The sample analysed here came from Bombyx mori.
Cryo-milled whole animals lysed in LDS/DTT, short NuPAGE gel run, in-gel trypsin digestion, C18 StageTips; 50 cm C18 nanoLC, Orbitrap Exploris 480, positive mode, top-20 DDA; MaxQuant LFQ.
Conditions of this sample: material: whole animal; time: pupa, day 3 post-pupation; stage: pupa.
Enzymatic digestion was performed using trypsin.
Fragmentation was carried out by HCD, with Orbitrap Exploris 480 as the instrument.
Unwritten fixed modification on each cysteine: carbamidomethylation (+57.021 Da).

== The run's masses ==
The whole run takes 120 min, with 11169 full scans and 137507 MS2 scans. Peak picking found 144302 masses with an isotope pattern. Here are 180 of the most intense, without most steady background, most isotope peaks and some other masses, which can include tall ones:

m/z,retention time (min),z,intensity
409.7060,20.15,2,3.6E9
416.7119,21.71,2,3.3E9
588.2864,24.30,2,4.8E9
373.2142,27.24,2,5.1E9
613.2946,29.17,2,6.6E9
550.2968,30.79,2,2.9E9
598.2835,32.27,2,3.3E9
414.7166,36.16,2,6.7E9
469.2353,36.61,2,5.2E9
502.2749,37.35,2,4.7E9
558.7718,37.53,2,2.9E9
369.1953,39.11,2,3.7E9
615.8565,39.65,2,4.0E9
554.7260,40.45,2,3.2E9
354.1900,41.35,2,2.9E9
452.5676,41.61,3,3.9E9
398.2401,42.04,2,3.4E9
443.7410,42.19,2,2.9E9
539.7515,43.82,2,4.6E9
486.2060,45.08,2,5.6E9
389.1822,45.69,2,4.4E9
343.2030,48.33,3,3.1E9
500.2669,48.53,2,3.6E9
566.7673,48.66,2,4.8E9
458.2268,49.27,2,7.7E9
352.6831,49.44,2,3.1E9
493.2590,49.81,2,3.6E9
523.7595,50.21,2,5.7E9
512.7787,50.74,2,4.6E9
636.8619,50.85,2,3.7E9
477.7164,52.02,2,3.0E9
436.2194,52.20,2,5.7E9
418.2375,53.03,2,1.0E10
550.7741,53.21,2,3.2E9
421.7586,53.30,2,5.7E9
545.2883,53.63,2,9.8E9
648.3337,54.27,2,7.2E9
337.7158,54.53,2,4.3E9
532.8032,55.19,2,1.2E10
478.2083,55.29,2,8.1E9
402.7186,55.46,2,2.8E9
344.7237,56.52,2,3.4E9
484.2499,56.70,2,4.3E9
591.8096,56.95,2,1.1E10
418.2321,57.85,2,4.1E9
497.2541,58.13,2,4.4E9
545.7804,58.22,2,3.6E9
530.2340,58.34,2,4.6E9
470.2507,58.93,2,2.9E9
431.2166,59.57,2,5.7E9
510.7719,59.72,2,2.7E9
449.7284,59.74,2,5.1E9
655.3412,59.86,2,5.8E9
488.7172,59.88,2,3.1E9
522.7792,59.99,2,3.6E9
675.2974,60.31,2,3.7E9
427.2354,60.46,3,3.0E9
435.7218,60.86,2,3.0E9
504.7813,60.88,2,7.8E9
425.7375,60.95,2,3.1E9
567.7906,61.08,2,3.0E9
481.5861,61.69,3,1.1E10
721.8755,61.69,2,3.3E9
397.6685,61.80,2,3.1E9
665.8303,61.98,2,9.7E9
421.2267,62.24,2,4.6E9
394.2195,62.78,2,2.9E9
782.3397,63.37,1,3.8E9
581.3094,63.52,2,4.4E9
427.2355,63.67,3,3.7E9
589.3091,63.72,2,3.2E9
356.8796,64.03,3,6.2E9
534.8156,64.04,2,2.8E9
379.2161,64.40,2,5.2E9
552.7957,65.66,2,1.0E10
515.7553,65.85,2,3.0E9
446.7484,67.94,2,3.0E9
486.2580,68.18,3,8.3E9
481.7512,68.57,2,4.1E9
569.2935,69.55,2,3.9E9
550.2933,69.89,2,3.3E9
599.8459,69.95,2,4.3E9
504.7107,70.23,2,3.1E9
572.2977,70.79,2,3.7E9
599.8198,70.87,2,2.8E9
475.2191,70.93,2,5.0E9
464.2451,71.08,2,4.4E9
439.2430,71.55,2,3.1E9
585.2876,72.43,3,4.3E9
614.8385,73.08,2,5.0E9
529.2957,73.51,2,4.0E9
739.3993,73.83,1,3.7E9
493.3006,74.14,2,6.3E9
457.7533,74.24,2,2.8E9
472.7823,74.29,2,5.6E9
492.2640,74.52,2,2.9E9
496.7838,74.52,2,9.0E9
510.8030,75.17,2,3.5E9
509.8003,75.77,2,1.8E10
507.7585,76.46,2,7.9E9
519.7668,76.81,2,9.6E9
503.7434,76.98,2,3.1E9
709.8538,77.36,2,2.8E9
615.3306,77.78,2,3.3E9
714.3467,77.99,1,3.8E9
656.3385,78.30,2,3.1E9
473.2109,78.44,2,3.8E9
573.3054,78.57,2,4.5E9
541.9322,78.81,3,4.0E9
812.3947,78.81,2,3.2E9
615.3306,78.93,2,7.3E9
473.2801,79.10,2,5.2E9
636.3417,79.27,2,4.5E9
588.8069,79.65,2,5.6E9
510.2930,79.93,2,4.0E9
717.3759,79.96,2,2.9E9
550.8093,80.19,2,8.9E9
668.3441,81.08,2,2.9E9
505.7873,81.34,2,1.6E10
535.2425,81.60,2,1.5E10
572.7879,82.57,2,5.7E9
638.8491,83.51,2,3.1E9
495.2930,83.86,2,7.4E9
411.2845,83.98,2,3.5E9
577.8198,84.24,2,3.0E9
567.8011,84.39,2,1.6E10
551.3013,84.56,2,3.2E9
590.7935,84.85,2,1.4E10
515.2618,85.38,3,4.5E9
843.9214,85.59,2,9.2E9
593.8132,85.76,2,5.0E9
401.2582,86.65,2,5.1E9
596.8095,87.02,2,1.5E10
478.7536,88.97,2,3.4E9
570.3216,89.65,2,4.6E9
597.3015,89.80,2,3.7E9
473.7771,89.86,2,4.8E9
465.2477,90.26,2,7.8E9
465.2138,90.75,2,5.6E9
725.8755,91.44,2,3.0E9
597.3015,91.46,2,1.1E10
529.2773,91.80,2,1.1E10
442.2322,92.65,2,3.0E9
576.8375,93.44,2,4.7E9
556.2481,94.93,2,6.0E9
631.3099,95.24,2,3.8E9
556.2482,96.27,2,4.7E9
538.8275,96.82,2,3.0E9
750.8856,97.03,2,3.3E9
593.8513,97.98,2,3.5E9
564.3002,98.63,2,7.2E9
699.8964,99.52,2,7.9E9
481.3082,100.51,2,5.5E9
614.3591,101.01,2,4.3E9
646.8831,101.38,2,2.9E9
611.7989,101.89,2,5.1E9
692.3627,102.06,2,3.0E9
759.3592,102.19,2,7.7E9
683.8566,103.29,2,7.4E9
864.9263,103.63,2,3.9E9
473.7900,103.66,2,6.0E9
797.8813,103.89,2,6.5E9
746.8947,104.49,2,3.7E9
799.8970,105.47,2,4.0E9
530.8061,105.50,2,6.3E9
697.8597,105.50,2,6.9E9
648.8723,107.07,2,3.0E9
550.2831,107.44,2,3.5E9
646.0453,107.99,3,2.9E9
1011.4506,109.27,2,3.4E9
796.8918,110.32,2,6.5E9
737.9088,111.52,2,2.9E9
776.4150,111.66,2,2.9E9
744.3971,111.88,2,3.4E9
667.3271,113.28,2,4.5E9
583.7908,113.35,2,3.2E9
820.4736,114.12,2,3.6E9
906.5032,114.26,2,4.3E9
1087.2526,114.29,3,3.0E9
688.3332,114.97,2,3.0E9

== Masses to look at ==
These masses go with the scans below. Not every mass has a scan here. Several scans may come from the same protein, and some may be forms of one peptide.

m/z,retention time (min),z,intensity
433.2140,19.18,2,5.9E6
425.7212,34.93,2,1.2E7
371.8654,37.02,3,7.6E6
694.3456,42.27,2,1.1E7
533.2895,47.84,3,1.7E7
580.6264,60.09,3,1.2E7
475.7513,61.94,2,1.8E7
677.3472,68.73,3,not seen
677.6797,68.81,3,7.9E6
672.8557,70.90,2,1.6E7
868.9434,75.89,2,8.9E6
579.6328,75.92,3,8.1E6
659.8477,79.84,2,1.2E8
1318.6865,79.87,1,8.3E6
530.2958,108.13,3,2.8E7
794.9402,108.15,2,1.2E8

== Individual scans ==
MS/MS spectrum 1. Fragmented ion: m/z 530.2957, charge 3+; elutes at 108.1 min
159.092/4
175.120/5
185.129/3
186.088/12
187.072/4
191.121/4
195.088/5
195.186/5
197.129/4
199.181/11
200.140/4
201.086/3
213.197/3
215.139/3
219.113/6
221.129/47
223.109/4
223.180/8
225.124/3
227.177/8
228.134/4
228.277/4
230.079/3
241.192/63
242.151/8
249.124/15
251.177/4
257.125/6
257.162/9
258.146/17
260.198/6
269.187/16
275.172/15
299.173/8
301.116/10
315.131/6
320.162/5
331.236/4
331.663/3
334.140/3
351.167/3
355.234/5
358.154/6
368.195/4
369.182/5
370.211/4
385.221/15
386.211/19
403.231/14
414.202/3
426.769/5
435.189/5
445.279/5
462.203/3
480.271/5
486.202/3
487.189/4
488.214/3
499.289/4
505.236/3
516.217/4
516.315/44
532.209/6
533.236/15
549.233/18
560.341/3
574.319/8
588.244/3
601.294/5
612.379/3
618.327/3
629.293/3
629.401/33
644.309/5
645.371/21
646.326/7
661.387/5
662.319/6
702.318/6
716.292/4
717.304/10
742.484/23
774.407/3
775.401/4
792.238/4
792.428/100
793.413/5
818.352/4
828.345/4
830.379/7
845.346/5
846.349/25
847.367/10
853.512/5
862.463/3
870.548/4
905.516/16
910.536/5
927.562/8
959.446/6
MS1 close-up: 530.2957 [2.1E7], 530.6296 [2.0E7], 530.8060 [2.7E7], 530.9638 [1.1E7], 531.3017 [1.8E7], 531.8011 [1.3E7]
Call: TFADNLGQLLLQQK, probability 0.99
Interpreted peaks:
ion	m/z
a2	221.129
b2	249.124
y2-H2O	257.162
y2-NH3	258.146
y2	275.172
int LGQ	299.173
int ADN	301.116
b3	320.162
int FAD	334.140
int QLL	355.234
int LQQ	370.211
y3-H2O	385.221
y3	403.231
int ADNL	414.202
b4	435.189
y4-NH3	499.289
y4	516.315
b5-NH3	532.209
b5	549.233
y5-NH3	612.379
y5	629.401
b6-H2O	644.309
b6	662.319
b7-NH3	702.318
y6	742.484
y7-NH3	853.512
y7	870.548
y8-NH3	910.536
y8	927.562

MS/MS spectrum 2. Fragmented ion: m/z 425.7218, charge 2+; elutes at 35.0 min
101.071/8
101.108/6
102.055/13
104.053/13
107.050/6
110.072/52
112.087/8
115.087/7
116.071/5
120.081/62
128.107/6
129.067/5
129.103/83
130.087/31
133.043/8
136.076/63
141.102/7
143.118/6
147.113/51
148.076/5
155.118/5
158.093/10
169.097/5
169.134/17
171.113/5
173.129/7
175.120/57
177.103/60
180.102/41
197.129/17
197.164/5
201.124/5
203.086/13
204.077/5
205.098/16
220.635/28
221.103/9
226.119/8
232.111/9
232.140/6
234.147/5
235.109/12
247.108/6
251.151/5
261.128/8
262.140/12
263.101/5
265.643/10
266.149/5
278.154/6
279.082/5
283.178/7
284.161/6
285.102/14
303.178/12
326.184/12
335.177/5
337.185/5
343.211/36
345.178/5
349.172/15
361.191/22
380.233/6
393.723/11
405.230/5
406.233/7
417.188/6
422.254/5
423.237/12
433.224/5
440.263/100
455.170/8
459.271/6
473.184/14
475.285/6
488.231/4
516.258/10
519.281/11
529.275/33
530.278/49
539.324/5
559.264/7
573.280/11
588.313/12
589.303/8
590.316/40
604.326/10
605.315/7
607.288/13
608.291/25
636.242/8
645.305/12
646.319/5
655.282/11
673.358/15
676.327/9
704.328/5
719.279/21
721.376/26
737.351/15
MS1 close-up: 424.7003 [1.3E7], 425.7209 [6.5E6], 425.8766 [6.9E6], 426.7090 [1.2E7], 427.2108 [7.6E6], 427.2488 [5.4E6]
Call: LM(+15.99)AGLSDK, probability 0.90
Interpreted peaks:
ion	m/z
immonium K	101.108
immonium M	104.053
y1-H2O	129.103
y1-NH3	130.087
y1	147.113
b2-CH4SO	197.129
b2	261.128
y2	262.140
y3	349.172
precursor-CH4SO^2+	393.723
y5	519.281
b6	589.303
y6	590.316
y7-CH4SO	673.358
b7	704.328
y7	737.351

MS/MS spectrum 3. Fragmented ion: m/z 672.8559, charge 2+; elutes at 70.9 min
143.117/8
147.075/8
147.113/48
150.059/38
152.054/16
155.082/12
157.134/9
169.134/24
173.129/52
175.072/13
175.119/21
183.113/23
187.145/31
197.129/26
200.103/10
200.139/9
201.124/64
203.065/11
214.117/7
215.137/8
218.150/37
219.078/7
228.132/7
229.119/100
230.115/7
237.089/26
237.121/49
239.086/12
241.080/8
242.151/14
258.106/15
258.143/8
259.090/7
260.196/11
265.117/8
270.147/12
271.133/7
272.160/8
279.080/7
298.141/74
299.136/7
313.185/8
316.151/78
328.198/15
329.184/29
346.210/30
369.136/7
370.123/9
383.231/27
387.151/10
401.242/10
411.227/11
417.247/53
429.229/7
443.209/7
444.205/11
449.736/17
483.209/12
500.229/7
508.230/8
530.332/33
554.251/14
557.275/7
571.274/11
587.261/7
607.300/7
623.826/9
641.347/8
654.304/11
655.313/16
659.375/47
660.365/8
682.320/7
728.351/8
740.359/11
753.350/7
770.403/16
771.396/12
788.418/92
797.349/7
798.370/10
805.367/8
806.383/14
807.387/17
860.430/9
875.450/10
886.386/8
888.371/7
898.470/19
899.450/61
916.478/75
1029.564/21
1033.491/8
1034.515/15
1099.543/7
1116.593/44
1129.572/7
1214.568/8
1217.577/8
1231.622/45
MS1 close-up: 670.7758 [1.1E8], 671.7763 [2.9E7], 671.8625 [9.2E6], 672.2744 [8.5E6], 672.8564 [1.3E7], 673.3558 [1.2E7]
Call: IDSLQEELAQAK, probability 0.99
Interpreted peaks:
ion	m/z
y1	147.113
int AQ	200.103
y2-H2O	200.139
a2	201.124
y2	218.150
b2	229.119
int LQ	242.151
b3-H2O	298.141
b3	316.151
y3-H2O	328.198
y3-NH3	329.184
y3	346.210
int QEE	387.151
b4-H2O	411.227
y4	417.247
y8-H2O^2+	449.736
y5	530.332
y6	659.375
y7-H2O	770.403
y7-NH3	771.396
y7	788.418
y8-H2O	898.470
y8-NH3	899.450
y8	916.478
y9	1029.564
y10	1116.593
y11	1231.622

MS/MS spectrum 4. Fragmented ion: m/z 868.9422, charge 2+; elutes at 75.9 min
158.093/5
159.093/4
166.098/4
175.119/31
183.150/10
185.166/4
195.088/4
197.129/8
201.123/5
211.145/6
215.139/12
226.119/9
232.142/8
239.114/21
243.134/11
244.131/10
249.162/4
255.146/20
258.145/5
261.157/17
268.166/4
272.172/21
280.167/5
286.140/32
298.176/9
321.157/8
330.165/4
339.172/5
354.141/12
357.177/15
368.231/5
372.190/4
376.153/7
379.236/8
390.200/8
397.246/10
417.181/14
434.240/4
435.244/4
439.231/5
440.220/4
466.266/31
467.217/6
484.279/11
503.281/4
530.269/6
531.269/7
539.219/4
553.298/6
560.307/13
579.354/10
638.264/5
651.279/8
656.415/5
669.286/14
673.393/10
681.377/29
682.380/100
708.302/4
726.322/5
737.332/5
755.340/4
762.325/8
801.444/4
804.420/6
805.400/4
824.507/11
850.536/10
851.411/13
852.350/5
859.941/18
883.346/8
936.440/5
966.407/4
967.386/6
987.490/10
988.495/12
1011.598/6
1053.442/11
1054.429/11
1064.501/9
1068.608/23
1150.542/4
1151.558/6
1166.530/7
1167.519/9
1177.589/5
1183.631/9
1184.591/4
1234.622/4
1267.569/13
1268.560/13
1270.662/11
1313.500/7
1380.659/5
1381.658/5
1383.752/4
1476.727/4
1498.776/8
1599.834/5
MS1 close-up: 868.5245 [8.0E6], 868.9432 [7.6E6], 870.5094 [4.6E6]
Call: HTDISN(+0.98)GPLQLGLENK, probability 0.99
Interpreted peaks:
ion	m/z
b2	239.114
y2-NH3	244.131
y2	261.157
int GPL	268.166
int TDI	330.165
b3	354.141
int LEN	357.177
y3-H2O	372.190
y3	390.200
a4	439.231
b4	467.217
y4	503.281
y5	560.307
b6-H2O	651.279
b6	669.286
y6	673.393
b7-H2O	708.302
y7	801.444
precursor-H2O^2+	859.941
b9	936.440
y9	1011.598
b10	1064.501
y10	1068.608
b11	1177.589
y11	1183.631
b12	1234.622
y12	1270.662
y13	1383.752
b14	1476.727
y14	1498.776
y15	1599.834

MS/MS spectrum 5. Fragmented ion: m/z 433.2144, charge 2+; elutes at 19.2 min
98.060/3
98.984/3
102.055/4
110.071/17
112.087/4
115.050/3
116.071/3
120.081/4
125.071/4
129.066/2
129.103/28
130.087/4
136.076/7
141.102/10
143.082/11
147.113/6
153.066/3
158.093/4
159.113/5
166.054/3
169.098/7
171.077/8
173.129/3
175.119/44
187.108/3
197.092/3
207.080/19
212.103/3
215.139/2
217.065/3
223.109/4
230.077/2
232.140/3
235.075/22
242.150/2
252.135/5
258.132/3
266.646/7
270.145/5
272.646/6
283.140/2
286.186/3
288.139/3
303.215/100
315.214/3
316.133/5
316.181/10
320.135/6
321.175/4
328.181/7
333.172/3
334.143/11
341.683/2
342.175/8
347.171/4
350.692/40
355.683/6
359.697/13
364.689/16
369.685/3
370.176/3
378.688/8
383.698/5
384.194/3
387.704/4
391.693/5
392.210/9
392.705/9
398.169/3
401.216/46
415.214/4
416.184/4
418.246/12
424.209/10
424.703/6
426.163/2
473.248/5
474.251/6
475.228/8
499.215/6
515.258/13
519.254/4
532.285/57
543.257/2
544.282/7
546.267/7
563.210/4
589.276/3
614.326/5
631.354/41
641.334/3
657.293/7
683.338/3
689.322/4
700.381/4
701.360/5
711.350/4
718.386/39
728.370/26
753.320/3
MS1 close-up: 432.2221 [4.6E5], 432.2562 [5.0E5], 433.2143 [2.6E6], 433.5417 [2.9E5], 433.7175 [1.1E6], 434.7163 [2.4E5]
Call: M(+15.99)SVNDRK, probability 0.40 / M(+15.99)SVNRDK, probability 0.35
Interpreted peaks for the leading candidate:
ion	m/z
immonium R-NH3	112.087
y1-H2O	129.103
y1-NH3	130.087
y1	147.113
int SV-CO	159.113
int SV-H2O	169.098
b2-CH4SO	171.077
int SV	187.108
a2	207.080
b2-H2O	217.065
int ND	230.077
b2	235.075
y4-NH3^2+	258.132
y4^2+	266.646
b3-CH4SO	270.145
y2-NH3	286.186
y2	303.215
b3-H2O	316.133
y5^2+	316.181
b3	334.143
y6-H2O^2+	350.692
y6^2+	359.697
y3-NH3	401.216
y3	418.246
precursor-H2O^2+	424.209
precursor-NH3^2+	424.703
b5-CH4SO	499.215
y4-NH3	515.258
y4	532.285
b5	563.210
y5-NH3	614.326
y5	631.354
y6-H2O	700.381
y6-NH3	701.360
y6	718.386

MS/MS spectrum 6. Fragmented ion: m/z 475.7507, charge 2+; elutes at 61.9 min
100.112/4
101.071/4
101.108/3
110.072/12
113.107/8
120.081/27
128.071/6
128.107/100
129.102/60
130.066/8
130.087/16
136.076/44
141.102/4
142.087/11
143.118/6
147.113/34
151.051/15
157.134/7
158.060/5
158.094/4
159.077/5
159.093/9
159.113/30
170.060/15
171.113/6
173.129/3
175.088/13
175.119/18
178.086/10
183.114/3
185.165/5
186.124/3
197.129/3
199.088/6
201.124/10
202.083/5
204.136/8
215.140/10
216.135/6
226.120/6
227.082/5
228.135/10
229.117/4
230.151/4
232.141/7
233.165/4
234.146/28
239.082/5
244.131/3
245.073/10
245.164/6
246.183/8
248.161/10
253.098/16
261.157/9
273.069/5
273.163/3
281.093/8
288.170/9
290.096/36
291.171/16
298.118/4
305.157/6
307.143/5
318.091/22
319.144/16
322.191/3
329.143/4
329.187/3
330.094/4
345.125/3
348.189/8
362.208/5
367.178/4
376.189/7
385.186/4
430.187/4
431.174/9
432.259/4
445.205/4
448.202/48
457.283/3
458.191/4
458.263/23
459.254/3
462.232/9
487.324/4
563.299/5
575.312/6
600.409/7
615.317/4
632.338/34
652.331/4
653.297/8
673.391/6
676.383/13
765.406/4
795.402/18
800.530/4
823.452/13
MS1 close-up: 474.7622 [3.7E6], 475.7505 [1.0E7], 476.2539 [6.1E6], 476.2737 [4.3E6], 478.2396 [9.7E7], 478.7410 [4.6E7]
Call: unknown

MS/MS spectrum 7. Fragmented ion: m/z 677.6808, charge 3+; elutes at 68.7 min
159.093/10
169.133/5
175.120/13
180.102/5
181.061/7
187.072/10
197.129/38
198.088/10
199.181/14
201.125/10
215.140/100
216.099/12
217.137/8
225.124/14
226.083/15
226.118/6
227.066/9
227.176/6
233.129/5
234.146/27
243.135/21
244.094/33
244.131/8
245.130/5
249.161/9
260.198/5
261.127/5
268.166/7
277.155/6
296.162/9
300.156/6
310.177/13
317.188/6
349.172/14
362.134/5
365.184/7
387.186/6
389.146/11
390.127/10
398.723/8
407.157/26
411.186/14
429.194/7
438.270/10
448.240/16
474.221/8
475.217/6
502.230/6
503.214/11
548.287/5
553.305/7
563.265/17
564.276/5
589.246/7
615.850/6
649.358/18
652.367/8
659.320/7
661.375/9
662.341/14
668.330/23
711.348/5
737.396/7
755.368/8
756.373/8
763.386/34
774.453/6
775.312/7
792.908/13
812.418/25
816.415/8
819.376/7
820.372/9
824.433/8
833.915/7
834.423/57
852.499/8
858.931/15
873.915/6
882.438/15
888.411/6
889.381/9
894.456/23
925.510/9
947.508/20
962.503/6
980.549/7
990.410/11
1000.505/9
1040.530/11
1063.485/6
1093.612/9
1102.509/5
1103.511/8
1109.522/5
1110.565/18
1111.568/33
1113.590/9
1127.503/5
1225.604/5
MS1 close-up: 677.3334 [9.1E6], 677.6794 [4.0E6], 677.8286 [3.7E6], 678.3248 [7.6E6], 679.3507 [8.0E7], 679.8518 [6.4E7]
Call: ELADQNEHLQSLVDKYK selected as M+1, probability 0.99
Interpreted peaks:
ion	m/z
a2	215.140
b2-H2O	225.124
b2	243.135
y4^2+	277.155
b3-H2O	296.162
int LAD	300.156
y2	310.177
b4-H2O	411.186
b4	429.194
y3	438.270
y4	553.305
y10^2+	615.850
y5	652.367
y12^2+	737.396
y13-NH3^2+	792.908
y7	852.499
y14^2+	858.931
y15^2+	894.456
y8	980.549
y9	1093.612

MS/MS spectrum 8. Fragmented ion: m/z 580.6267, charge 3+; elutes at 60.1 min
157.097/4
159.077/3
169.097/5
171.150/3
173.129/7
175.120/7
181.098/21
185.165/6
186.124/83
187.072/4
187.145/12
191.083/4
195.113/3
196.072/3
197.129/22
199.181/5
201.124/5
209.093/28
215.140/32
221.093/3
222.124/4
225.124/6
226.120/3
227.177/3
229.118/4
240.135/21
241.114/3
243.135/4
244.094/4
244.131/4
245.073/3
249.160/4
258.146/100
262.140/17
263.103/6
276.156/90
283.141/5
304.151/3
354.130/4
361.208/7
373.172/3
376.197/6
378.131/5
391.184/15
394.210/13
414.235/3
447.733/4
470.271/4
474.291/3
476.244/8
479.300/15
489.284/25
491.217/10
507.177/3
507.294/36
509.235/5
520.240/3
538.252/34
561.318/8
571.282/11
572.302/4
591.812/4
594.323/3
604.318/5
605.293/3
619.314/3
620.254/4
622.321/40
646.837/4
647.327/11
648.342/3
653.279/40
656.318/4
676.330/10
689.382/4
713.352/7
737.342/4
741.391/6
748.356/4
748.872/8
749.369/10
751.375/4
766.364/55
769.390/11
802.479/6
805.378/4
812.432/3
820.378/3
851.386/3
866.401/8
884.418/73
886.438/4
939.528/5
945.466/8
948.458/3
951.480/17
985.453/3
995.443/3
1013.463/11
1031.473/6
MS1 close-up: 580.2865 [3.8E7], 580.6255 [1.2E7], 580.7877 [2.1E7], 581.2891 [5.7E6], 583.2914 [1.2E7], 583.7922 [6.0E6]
Call: ELADQNEHLQSLVDK selected as M+1, probability 0.90
Interpreted peaks:
ion	m/z
a2	215.140
b2-H2O	225.124
b2	243.135
y2-H2O	244.131
y2	262.140
y3	361.208
y8^2+	470.271
y4	474.291
y5	561.318
y10^2+	591.812
y11-H2O^2+	646.837
y11-NH3^2+	647.327
y6	689.382
y12^2+	713.352
y13^2+	748.872
y13^2+ iso1	749.369
y7	802.479
y8	939.528

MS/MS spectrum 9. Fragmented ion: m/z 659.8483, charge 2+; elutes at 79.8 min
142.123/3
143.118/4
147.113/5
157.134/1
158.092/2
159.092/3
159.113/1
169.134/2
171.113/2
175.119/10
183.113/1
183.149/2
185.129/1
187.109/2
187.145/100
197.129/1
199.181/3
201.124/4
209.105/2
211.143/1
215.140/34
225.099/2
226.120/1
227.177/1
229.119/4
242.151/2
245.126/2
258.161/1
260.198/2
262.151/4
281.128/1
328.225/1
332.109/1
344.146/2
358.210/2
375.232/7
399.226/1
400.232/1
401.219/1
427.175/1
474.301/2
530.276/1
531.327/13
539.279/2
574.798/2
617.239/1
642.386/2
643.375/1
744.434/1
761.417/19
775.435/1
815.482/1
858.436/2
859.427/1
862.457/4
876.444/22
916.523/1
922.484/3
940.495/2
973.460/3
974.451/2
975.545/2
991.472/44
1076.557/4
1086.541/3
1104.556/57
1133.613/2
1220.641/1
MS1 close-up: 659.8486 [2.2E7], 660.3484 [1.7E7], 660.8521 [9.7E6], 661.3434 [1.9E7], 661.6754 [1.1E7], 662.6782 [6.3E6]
Call: TIIDDTEGVLSR, probability 0.99
Interpreted peaks:
ion	m/z
y1-NH3	158.092
y1	175.119
int LS-H2O	183.113
a2	187.145
b2-H2O	197.129
int II-CO	199.181
int LS	201.124
b2	215.140
int II	227.177
int ID	229.119
y2-NH3	245.126
y2	262.151
b3	328.225
int DDT	332.109
int IDD	344.146
y3-NH3	358.210
y3	375.232
int EGVL	399.226
y4	474.301
y5	531.327
y7	761.417
y8-H2O	858.436
y8	876.444
y9-H2O	973.460
y9-NH3	974.451
y9	991.472
y10-H2O	1086.541
y10	1104.556

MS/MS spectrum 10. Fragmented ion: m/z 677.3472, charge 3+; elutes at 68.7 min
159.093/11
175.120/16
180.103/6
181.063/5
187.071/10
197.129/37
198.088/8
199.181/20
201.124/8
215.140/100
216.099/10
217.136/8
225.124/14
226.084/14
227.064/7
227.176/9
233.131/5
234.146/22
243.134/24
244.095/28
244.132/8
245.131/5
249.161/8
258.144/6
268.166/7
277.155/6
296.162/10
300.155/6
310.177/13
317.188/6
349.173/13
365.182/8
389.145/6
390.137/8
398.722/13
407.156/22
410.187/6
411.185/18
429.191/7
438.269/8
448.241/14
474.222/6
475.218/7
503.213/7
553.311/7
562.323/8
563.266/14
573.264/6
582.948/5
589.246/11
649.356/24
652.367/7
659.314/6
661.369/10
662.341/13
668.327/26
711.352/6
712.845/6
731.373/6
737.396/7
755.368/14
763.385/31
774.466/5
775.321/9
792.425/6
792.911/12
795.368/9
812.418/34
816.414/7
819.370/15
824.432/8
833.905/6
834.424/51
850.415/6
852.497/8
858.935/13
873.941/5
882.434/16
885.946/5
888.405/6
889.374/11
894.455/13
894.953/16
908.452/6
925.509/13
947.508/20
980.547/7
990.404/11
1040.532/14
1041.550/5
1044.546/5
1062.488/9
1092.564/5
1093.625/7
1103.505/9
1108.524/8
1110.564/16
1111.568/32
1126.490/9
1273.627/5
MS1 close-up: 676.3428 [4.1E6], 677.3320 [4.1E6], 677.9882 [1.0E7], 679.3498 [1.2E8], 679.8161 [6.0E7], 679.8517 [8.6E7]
Call: ELADQNEHLQSLVDKYK, probability 0.99
Interpreted peaks:
ion	m/z
a2	215.140
b2-H2O	225.124
b2	243.134
y4^2+	277.155
b3-H2O	296.162
int LAD	300.155
y2	310.177
b4-H2O	411.185
b4	429.191
y3	438.269
y5	652.367
y12^2+	737.396
y13-H2O^2+	792.425
y13-NH3^2+	792.911
y14-NH3^2+	850.415
y7	852.497
y14^2+	858.935
y15-NH3^2+	885.946
y15^2+	894.455
y15^2+ iso1	894.953
y8	980.547
y9	1093.625
Likely co-fragmented peptide: QDYLATVDVDSK, charge 2, m/z 677.34; its peaks: y2 234.146, b2 244.095, y3 349.173, b3 407.156, y4 448.241, y5 563.266, y6 662.341, y7 763.385, y8 834.424, y9 947.508, y10 1110.564

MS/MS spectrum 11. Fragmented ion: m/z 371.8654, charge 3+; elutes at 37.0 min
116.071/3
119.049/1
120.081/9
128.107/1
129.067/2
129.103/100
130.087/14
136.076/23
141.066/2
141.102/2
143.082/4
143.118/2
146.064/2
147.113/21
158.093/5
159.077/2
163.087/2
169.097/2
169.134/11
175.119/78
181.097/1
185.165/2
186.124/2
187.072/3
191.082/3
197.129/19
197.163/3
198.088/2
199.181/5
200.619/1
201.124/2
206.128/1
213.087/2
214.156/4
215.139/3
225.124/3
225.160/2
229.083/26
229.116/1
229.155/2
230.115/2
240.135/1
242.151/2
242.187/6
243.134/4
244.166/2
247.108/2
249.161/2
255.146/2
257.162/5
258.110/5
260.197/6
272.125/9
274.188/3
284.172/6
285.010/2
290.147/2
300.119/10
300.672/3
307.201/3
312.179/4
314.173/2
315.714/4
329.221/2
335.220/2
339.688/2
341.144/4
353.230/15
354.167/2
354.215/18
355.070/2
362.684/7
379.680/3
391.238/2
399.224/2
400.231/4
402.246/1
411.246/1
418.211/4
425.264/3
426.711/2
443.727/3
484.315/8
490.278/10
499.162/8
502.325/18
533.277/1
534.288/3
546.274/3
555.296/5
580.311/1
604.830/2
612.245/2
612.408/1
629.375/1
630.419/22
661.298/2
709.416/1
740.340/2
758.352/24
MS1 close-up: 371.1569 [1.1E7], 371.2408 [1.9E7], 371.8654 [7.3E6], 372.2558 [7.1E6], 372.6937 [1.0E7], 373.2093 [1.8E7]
Call: unidentified

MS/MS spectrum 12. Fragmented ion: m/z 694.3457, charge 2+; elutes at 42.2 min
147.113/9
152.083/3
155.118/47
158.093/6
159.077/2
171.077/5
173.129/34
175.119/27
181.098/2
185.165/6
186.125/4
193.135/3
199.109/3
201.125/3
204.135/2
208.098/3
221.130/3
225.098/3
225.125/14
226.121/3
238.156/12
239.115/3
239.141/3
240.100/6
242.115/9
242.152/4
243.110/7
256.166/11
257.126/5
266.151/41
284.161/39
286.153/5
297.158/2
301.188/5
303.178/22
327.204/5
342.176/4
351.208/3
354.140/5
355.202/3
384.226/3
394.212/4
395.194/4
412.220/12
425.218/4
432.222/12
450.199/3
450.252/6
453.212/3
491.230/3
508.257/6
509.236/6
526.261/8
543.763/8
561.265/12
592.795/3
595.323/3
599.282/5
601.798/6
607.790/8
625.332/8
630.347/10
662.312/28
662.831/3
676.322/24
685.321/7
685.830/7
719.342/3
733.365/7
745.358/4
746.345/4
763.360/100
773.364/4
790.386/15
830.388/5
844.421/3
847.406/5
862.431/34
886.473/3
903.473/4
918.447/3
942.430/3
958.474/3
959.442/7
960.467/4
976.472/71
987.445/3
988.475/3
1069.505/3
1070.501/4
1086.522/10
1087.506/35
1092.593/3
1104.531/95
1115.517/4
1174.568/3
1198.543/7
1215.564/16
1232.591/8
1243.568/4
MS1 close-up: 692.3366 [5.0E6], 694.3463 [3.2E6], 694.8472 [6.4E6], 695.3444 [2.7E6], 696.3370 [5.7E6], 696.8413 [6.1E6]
Call: (+42.01)-LQQNVTTEEQR, probability 0.75
Interpreted peaks:
ion	m/z
y1-NH3	158.093
int VT-CO	173.129
y1	175.119
int VT	201.125
int QN	243.110
a2	256.166
int QQ	257.126
b2-H2O	266.151
b2	284.161
y2-NH3	286.153
y2	303.178
int QNV	342.176
a3	384.226
b3-H2O	394.212
b3-NH3	395.194
b3	412.220
y3	432.222
b4-H2O	508.257
b4-NH3	509.236
b4	526.261
y9-H2O^2+	543.763
y4	561.265
y10-H2O^2+	607.790
b5	625.332
y5	662.312
precursor-NH3^2+	685.830
y6	763.360
y7-H2O	844.421
y7	862.431
y8-NH3	959.442
y8	976.472
y9-H2O	1086.522
y9-NH3	1087.506
y9	1104.531
y10-NH3	1215.564
y10	1232.591

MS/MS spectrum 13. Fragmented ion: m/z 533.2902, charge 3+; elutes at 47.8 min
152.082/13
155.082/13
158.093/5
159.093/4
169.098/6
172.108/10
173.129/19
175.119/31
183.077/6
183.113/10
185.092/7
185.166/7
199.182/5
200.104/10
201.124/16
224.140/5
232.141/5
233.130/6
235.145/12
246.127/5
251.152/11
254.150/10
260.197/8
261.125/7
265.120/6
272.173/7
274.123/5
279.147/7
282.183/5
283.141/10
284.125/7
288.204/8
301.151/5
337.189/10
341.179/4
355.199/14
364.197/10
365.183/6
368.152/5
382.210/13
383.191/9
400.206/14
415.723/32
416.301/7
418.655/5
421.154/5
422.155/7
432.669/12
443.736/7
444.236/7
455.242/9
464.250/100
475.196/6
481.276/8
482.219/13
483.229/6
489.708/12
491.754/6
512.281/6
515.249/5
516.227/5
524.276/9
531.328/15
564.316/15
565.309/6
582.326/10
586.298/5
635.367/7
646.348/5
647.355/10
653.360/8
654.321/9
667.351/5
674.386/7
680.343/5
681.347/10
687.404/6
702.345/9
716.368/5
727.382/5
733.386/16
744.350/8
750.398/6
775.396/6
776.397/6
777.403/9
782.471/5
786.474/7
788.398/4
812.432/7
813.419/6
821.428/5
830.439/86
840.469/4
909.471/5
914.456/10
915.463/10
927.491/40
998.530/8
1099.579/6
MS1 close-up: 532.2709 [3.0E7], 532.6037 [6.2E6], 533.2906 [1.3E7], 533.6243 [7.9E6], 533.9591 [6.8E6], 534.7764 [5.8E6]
Call: QATVVTAPPSDDRLK, probability 0.99
Interpreted peaks:
ion	m/z
int AP	169.098
a2	172.108
int TV-CO	173.129
b2-NH3	183.077
int TV-H2O	183.113
int PS	185.092
b2	200.104
int TV	201.124
y2	260.197
b3-H2O	283.141
b3-NH3	284.125
b3	301.151
b4-H2O	382.210
b4-NH3	383.191
y7^2+	415.723
y3	416.301
y8-H2O^2+	455.242
y8^2+	464.250
b5-H2O	481.276
y4	531.328
b6-H2O	582.326
y5	646.348
b7-H2O	653.360
y6	733.386
y7-H2O	812.432
y7-NH3	813.419
y7	830.439
y8	927.491
y9	998.530
y10	1099.579

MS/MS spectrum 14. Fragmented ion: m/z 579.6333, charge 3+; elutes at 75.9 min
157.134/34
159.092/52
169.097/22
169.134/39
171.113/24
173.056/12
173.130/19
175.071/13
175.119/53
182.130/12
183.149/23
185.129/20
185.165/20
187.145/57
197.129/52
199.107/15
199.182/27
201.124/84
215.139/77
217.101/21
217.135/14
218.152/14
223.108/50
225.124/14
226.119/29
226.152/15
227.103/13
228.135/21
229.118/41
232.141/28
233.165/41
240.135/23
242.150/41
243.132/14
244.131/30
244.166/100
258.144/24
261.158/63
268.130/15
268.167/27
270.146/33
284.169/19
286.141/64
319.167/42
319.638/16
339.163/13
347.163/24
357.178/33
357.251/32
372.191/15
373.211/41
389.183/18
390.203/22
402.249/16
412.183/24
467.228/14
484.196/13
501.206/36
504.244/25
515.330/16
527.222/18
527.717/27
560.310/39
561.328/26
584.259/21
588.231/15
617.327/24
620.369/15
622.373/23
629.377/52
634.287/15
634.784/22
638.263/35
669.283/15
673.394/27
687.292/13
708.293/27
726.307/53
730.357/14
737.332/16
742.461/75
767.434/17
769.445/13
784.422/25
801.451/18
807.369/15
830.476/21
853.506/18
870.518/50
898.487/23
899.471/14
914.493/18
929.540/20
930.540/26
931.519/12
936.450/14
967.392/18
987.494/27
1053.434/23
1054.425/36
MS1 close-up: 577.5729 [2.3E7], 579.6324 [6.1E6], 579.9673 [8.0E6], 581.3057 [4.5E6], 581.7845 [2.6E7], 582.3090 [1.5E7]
The same neutral mass as scan 4, at another charge and at about the same time. Shared peaks include scan 4's b4, b6, b9, y2, y3, y5, y6 and y7.
Call: HTDISN(+0.98)GPLQLGLENK, probability 0.90
Interpreted peaks:
ion	m/z
y2-NH3	244.131
y2	261.158
y3-H2O	372.191
y3	390.203
b8^2+	412.183
b4	467.228
y5	560.310
b6	669.283
y6	673.394
b7-H2O	708.293
b7	726.307
b14-NH3^2+	730.357
y7-NH3	784.422
y7	801.451
b9	936.450

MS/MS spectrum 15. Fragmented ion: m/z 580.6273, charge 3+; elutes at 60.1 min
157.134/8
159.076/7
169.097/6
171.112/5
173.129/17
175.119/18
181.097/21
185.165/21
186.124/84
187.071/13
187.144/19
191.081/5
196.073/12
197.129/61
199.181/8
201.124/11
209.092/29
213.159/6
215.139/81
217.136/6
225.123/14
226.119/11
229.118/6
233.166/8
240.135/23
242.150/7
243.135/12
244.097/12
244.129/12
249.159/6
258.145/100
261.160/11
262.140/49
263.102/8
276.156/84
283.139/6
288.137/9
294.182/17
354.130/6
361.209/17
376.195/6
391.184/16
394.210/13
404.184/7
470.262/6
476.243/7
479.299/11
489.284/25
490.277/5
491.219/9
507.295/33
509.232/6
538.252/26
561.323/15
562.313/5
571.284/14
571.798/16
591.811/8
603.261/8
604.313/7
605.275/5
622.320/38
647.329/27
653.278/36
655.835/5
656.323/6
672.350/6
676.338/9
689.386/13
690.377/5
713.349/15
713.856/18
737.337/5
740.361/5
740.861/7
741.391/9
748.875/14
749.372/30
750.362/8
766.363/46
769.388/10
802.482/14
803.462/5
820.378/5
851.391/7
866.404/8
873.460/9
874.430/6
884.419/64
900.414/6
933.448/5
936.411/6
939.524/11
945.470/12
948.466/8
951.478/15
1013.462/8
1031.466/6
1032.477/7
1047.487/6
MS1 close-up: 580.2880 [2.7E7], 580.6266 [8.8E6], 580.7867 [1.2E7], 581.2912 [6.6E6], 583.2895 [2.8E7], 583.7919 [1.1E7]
Call: ELADQNEHLQSLVDK selected as M+1, probability 0.99
Interpreted peaks:
ion	m/z
a2	215.139
b2-H2O	225.123
b2	243.135
y2-H2O	244.129
y2	262.140
y3	361.209
y8^2+	470.262
y5	561.323
y10^2+	591.811
y11-NH3^2+	647.329
b6-H2O	653.278
y11^2+	655.835
y6-NH3	672.350
y6	689.386
y12^2+	713.349
y12^2+ iso1	713.856
y13-NH3^2+	740.361
y13-NH3^2+ iso1	740.861
y13^2+	748.875
y13^2+ iso1	749.372
y7	802.482
y8	939.524
b9-H2O	1032.477

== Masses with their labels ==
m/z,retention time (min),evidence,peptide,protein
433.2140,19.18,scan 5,M(+15.99)SVNDRK (only a guess),-
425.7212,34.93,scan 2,LM(+15.99)AGLSDK,Ribosome-binding protein 1 (A0A8R2DL96)
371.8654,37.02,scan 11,unlabelled,-
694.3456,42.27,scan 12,(+42.01)-LQQNVTTEEQR (uncertain),"Ribosome-binding protein 1 (A0A8R2DL96), if the peptide is right"
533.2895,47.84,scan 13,QATVVTAPPSDDRLK,Ribosome-binding protein 1 (A0A8R2DL96)
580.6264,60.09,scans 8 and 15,ELADQNEHLQSLVDK selected as M+1,Ribosome-binding protein 1 (A0A8R2DL96)
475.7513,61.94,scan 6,unlabelled,-
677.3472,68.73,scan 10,ELADQNEHLQSLVDKYK,Ribosome-binding protein 1 (A0A8R2DL96)
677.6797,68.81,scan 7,ELADQNEHLQSLVDKYK selected as M+1,Ribosome-binding protein 1 (A0A8R2DL96)
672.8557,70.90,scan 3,IDSLQEELAQAK,Ribosome-binding protein 1 (A0A8R2DL96)
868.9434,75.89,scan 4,HTDISN(+0.98)GPLQLGLENK,Ribosome-binding protein 1 (A0A8R2DL96)
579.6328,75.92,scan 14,HTDISN(+0.98)GPLQLGLENK,Ribosome-binding protein 1 (A0A8R2DL96)
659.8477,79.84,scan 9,TIIDDTEGVLSR,Ribosome-binding protein 1 (A0A8R2DL96)
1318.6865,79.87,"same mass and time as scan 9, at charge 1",TIIDDTEGVLSR,Ribosome-binding protein 1 (A0A8R2DL96)
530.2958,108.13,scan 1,TFADNLGQLLLQQK,Ribosome-binding protein 1 (A0A8R2DL96)
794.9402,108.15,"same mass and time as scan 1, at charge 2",TFADNLGQLLLQQK,Ribosome-binding protein 1 (A0A8R2DL96)

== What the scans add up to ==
- Scans 1, 2, 3, 4, 7, 8, 9, 10, 13, 14 and 15: 8 peptides of Ribosome-binding protein 1 (A0A8R2DL96). These scans cover residues 756-769, 779-822, 860-871 and 890-913 of its 913 residues. Scan 12 may belong here too.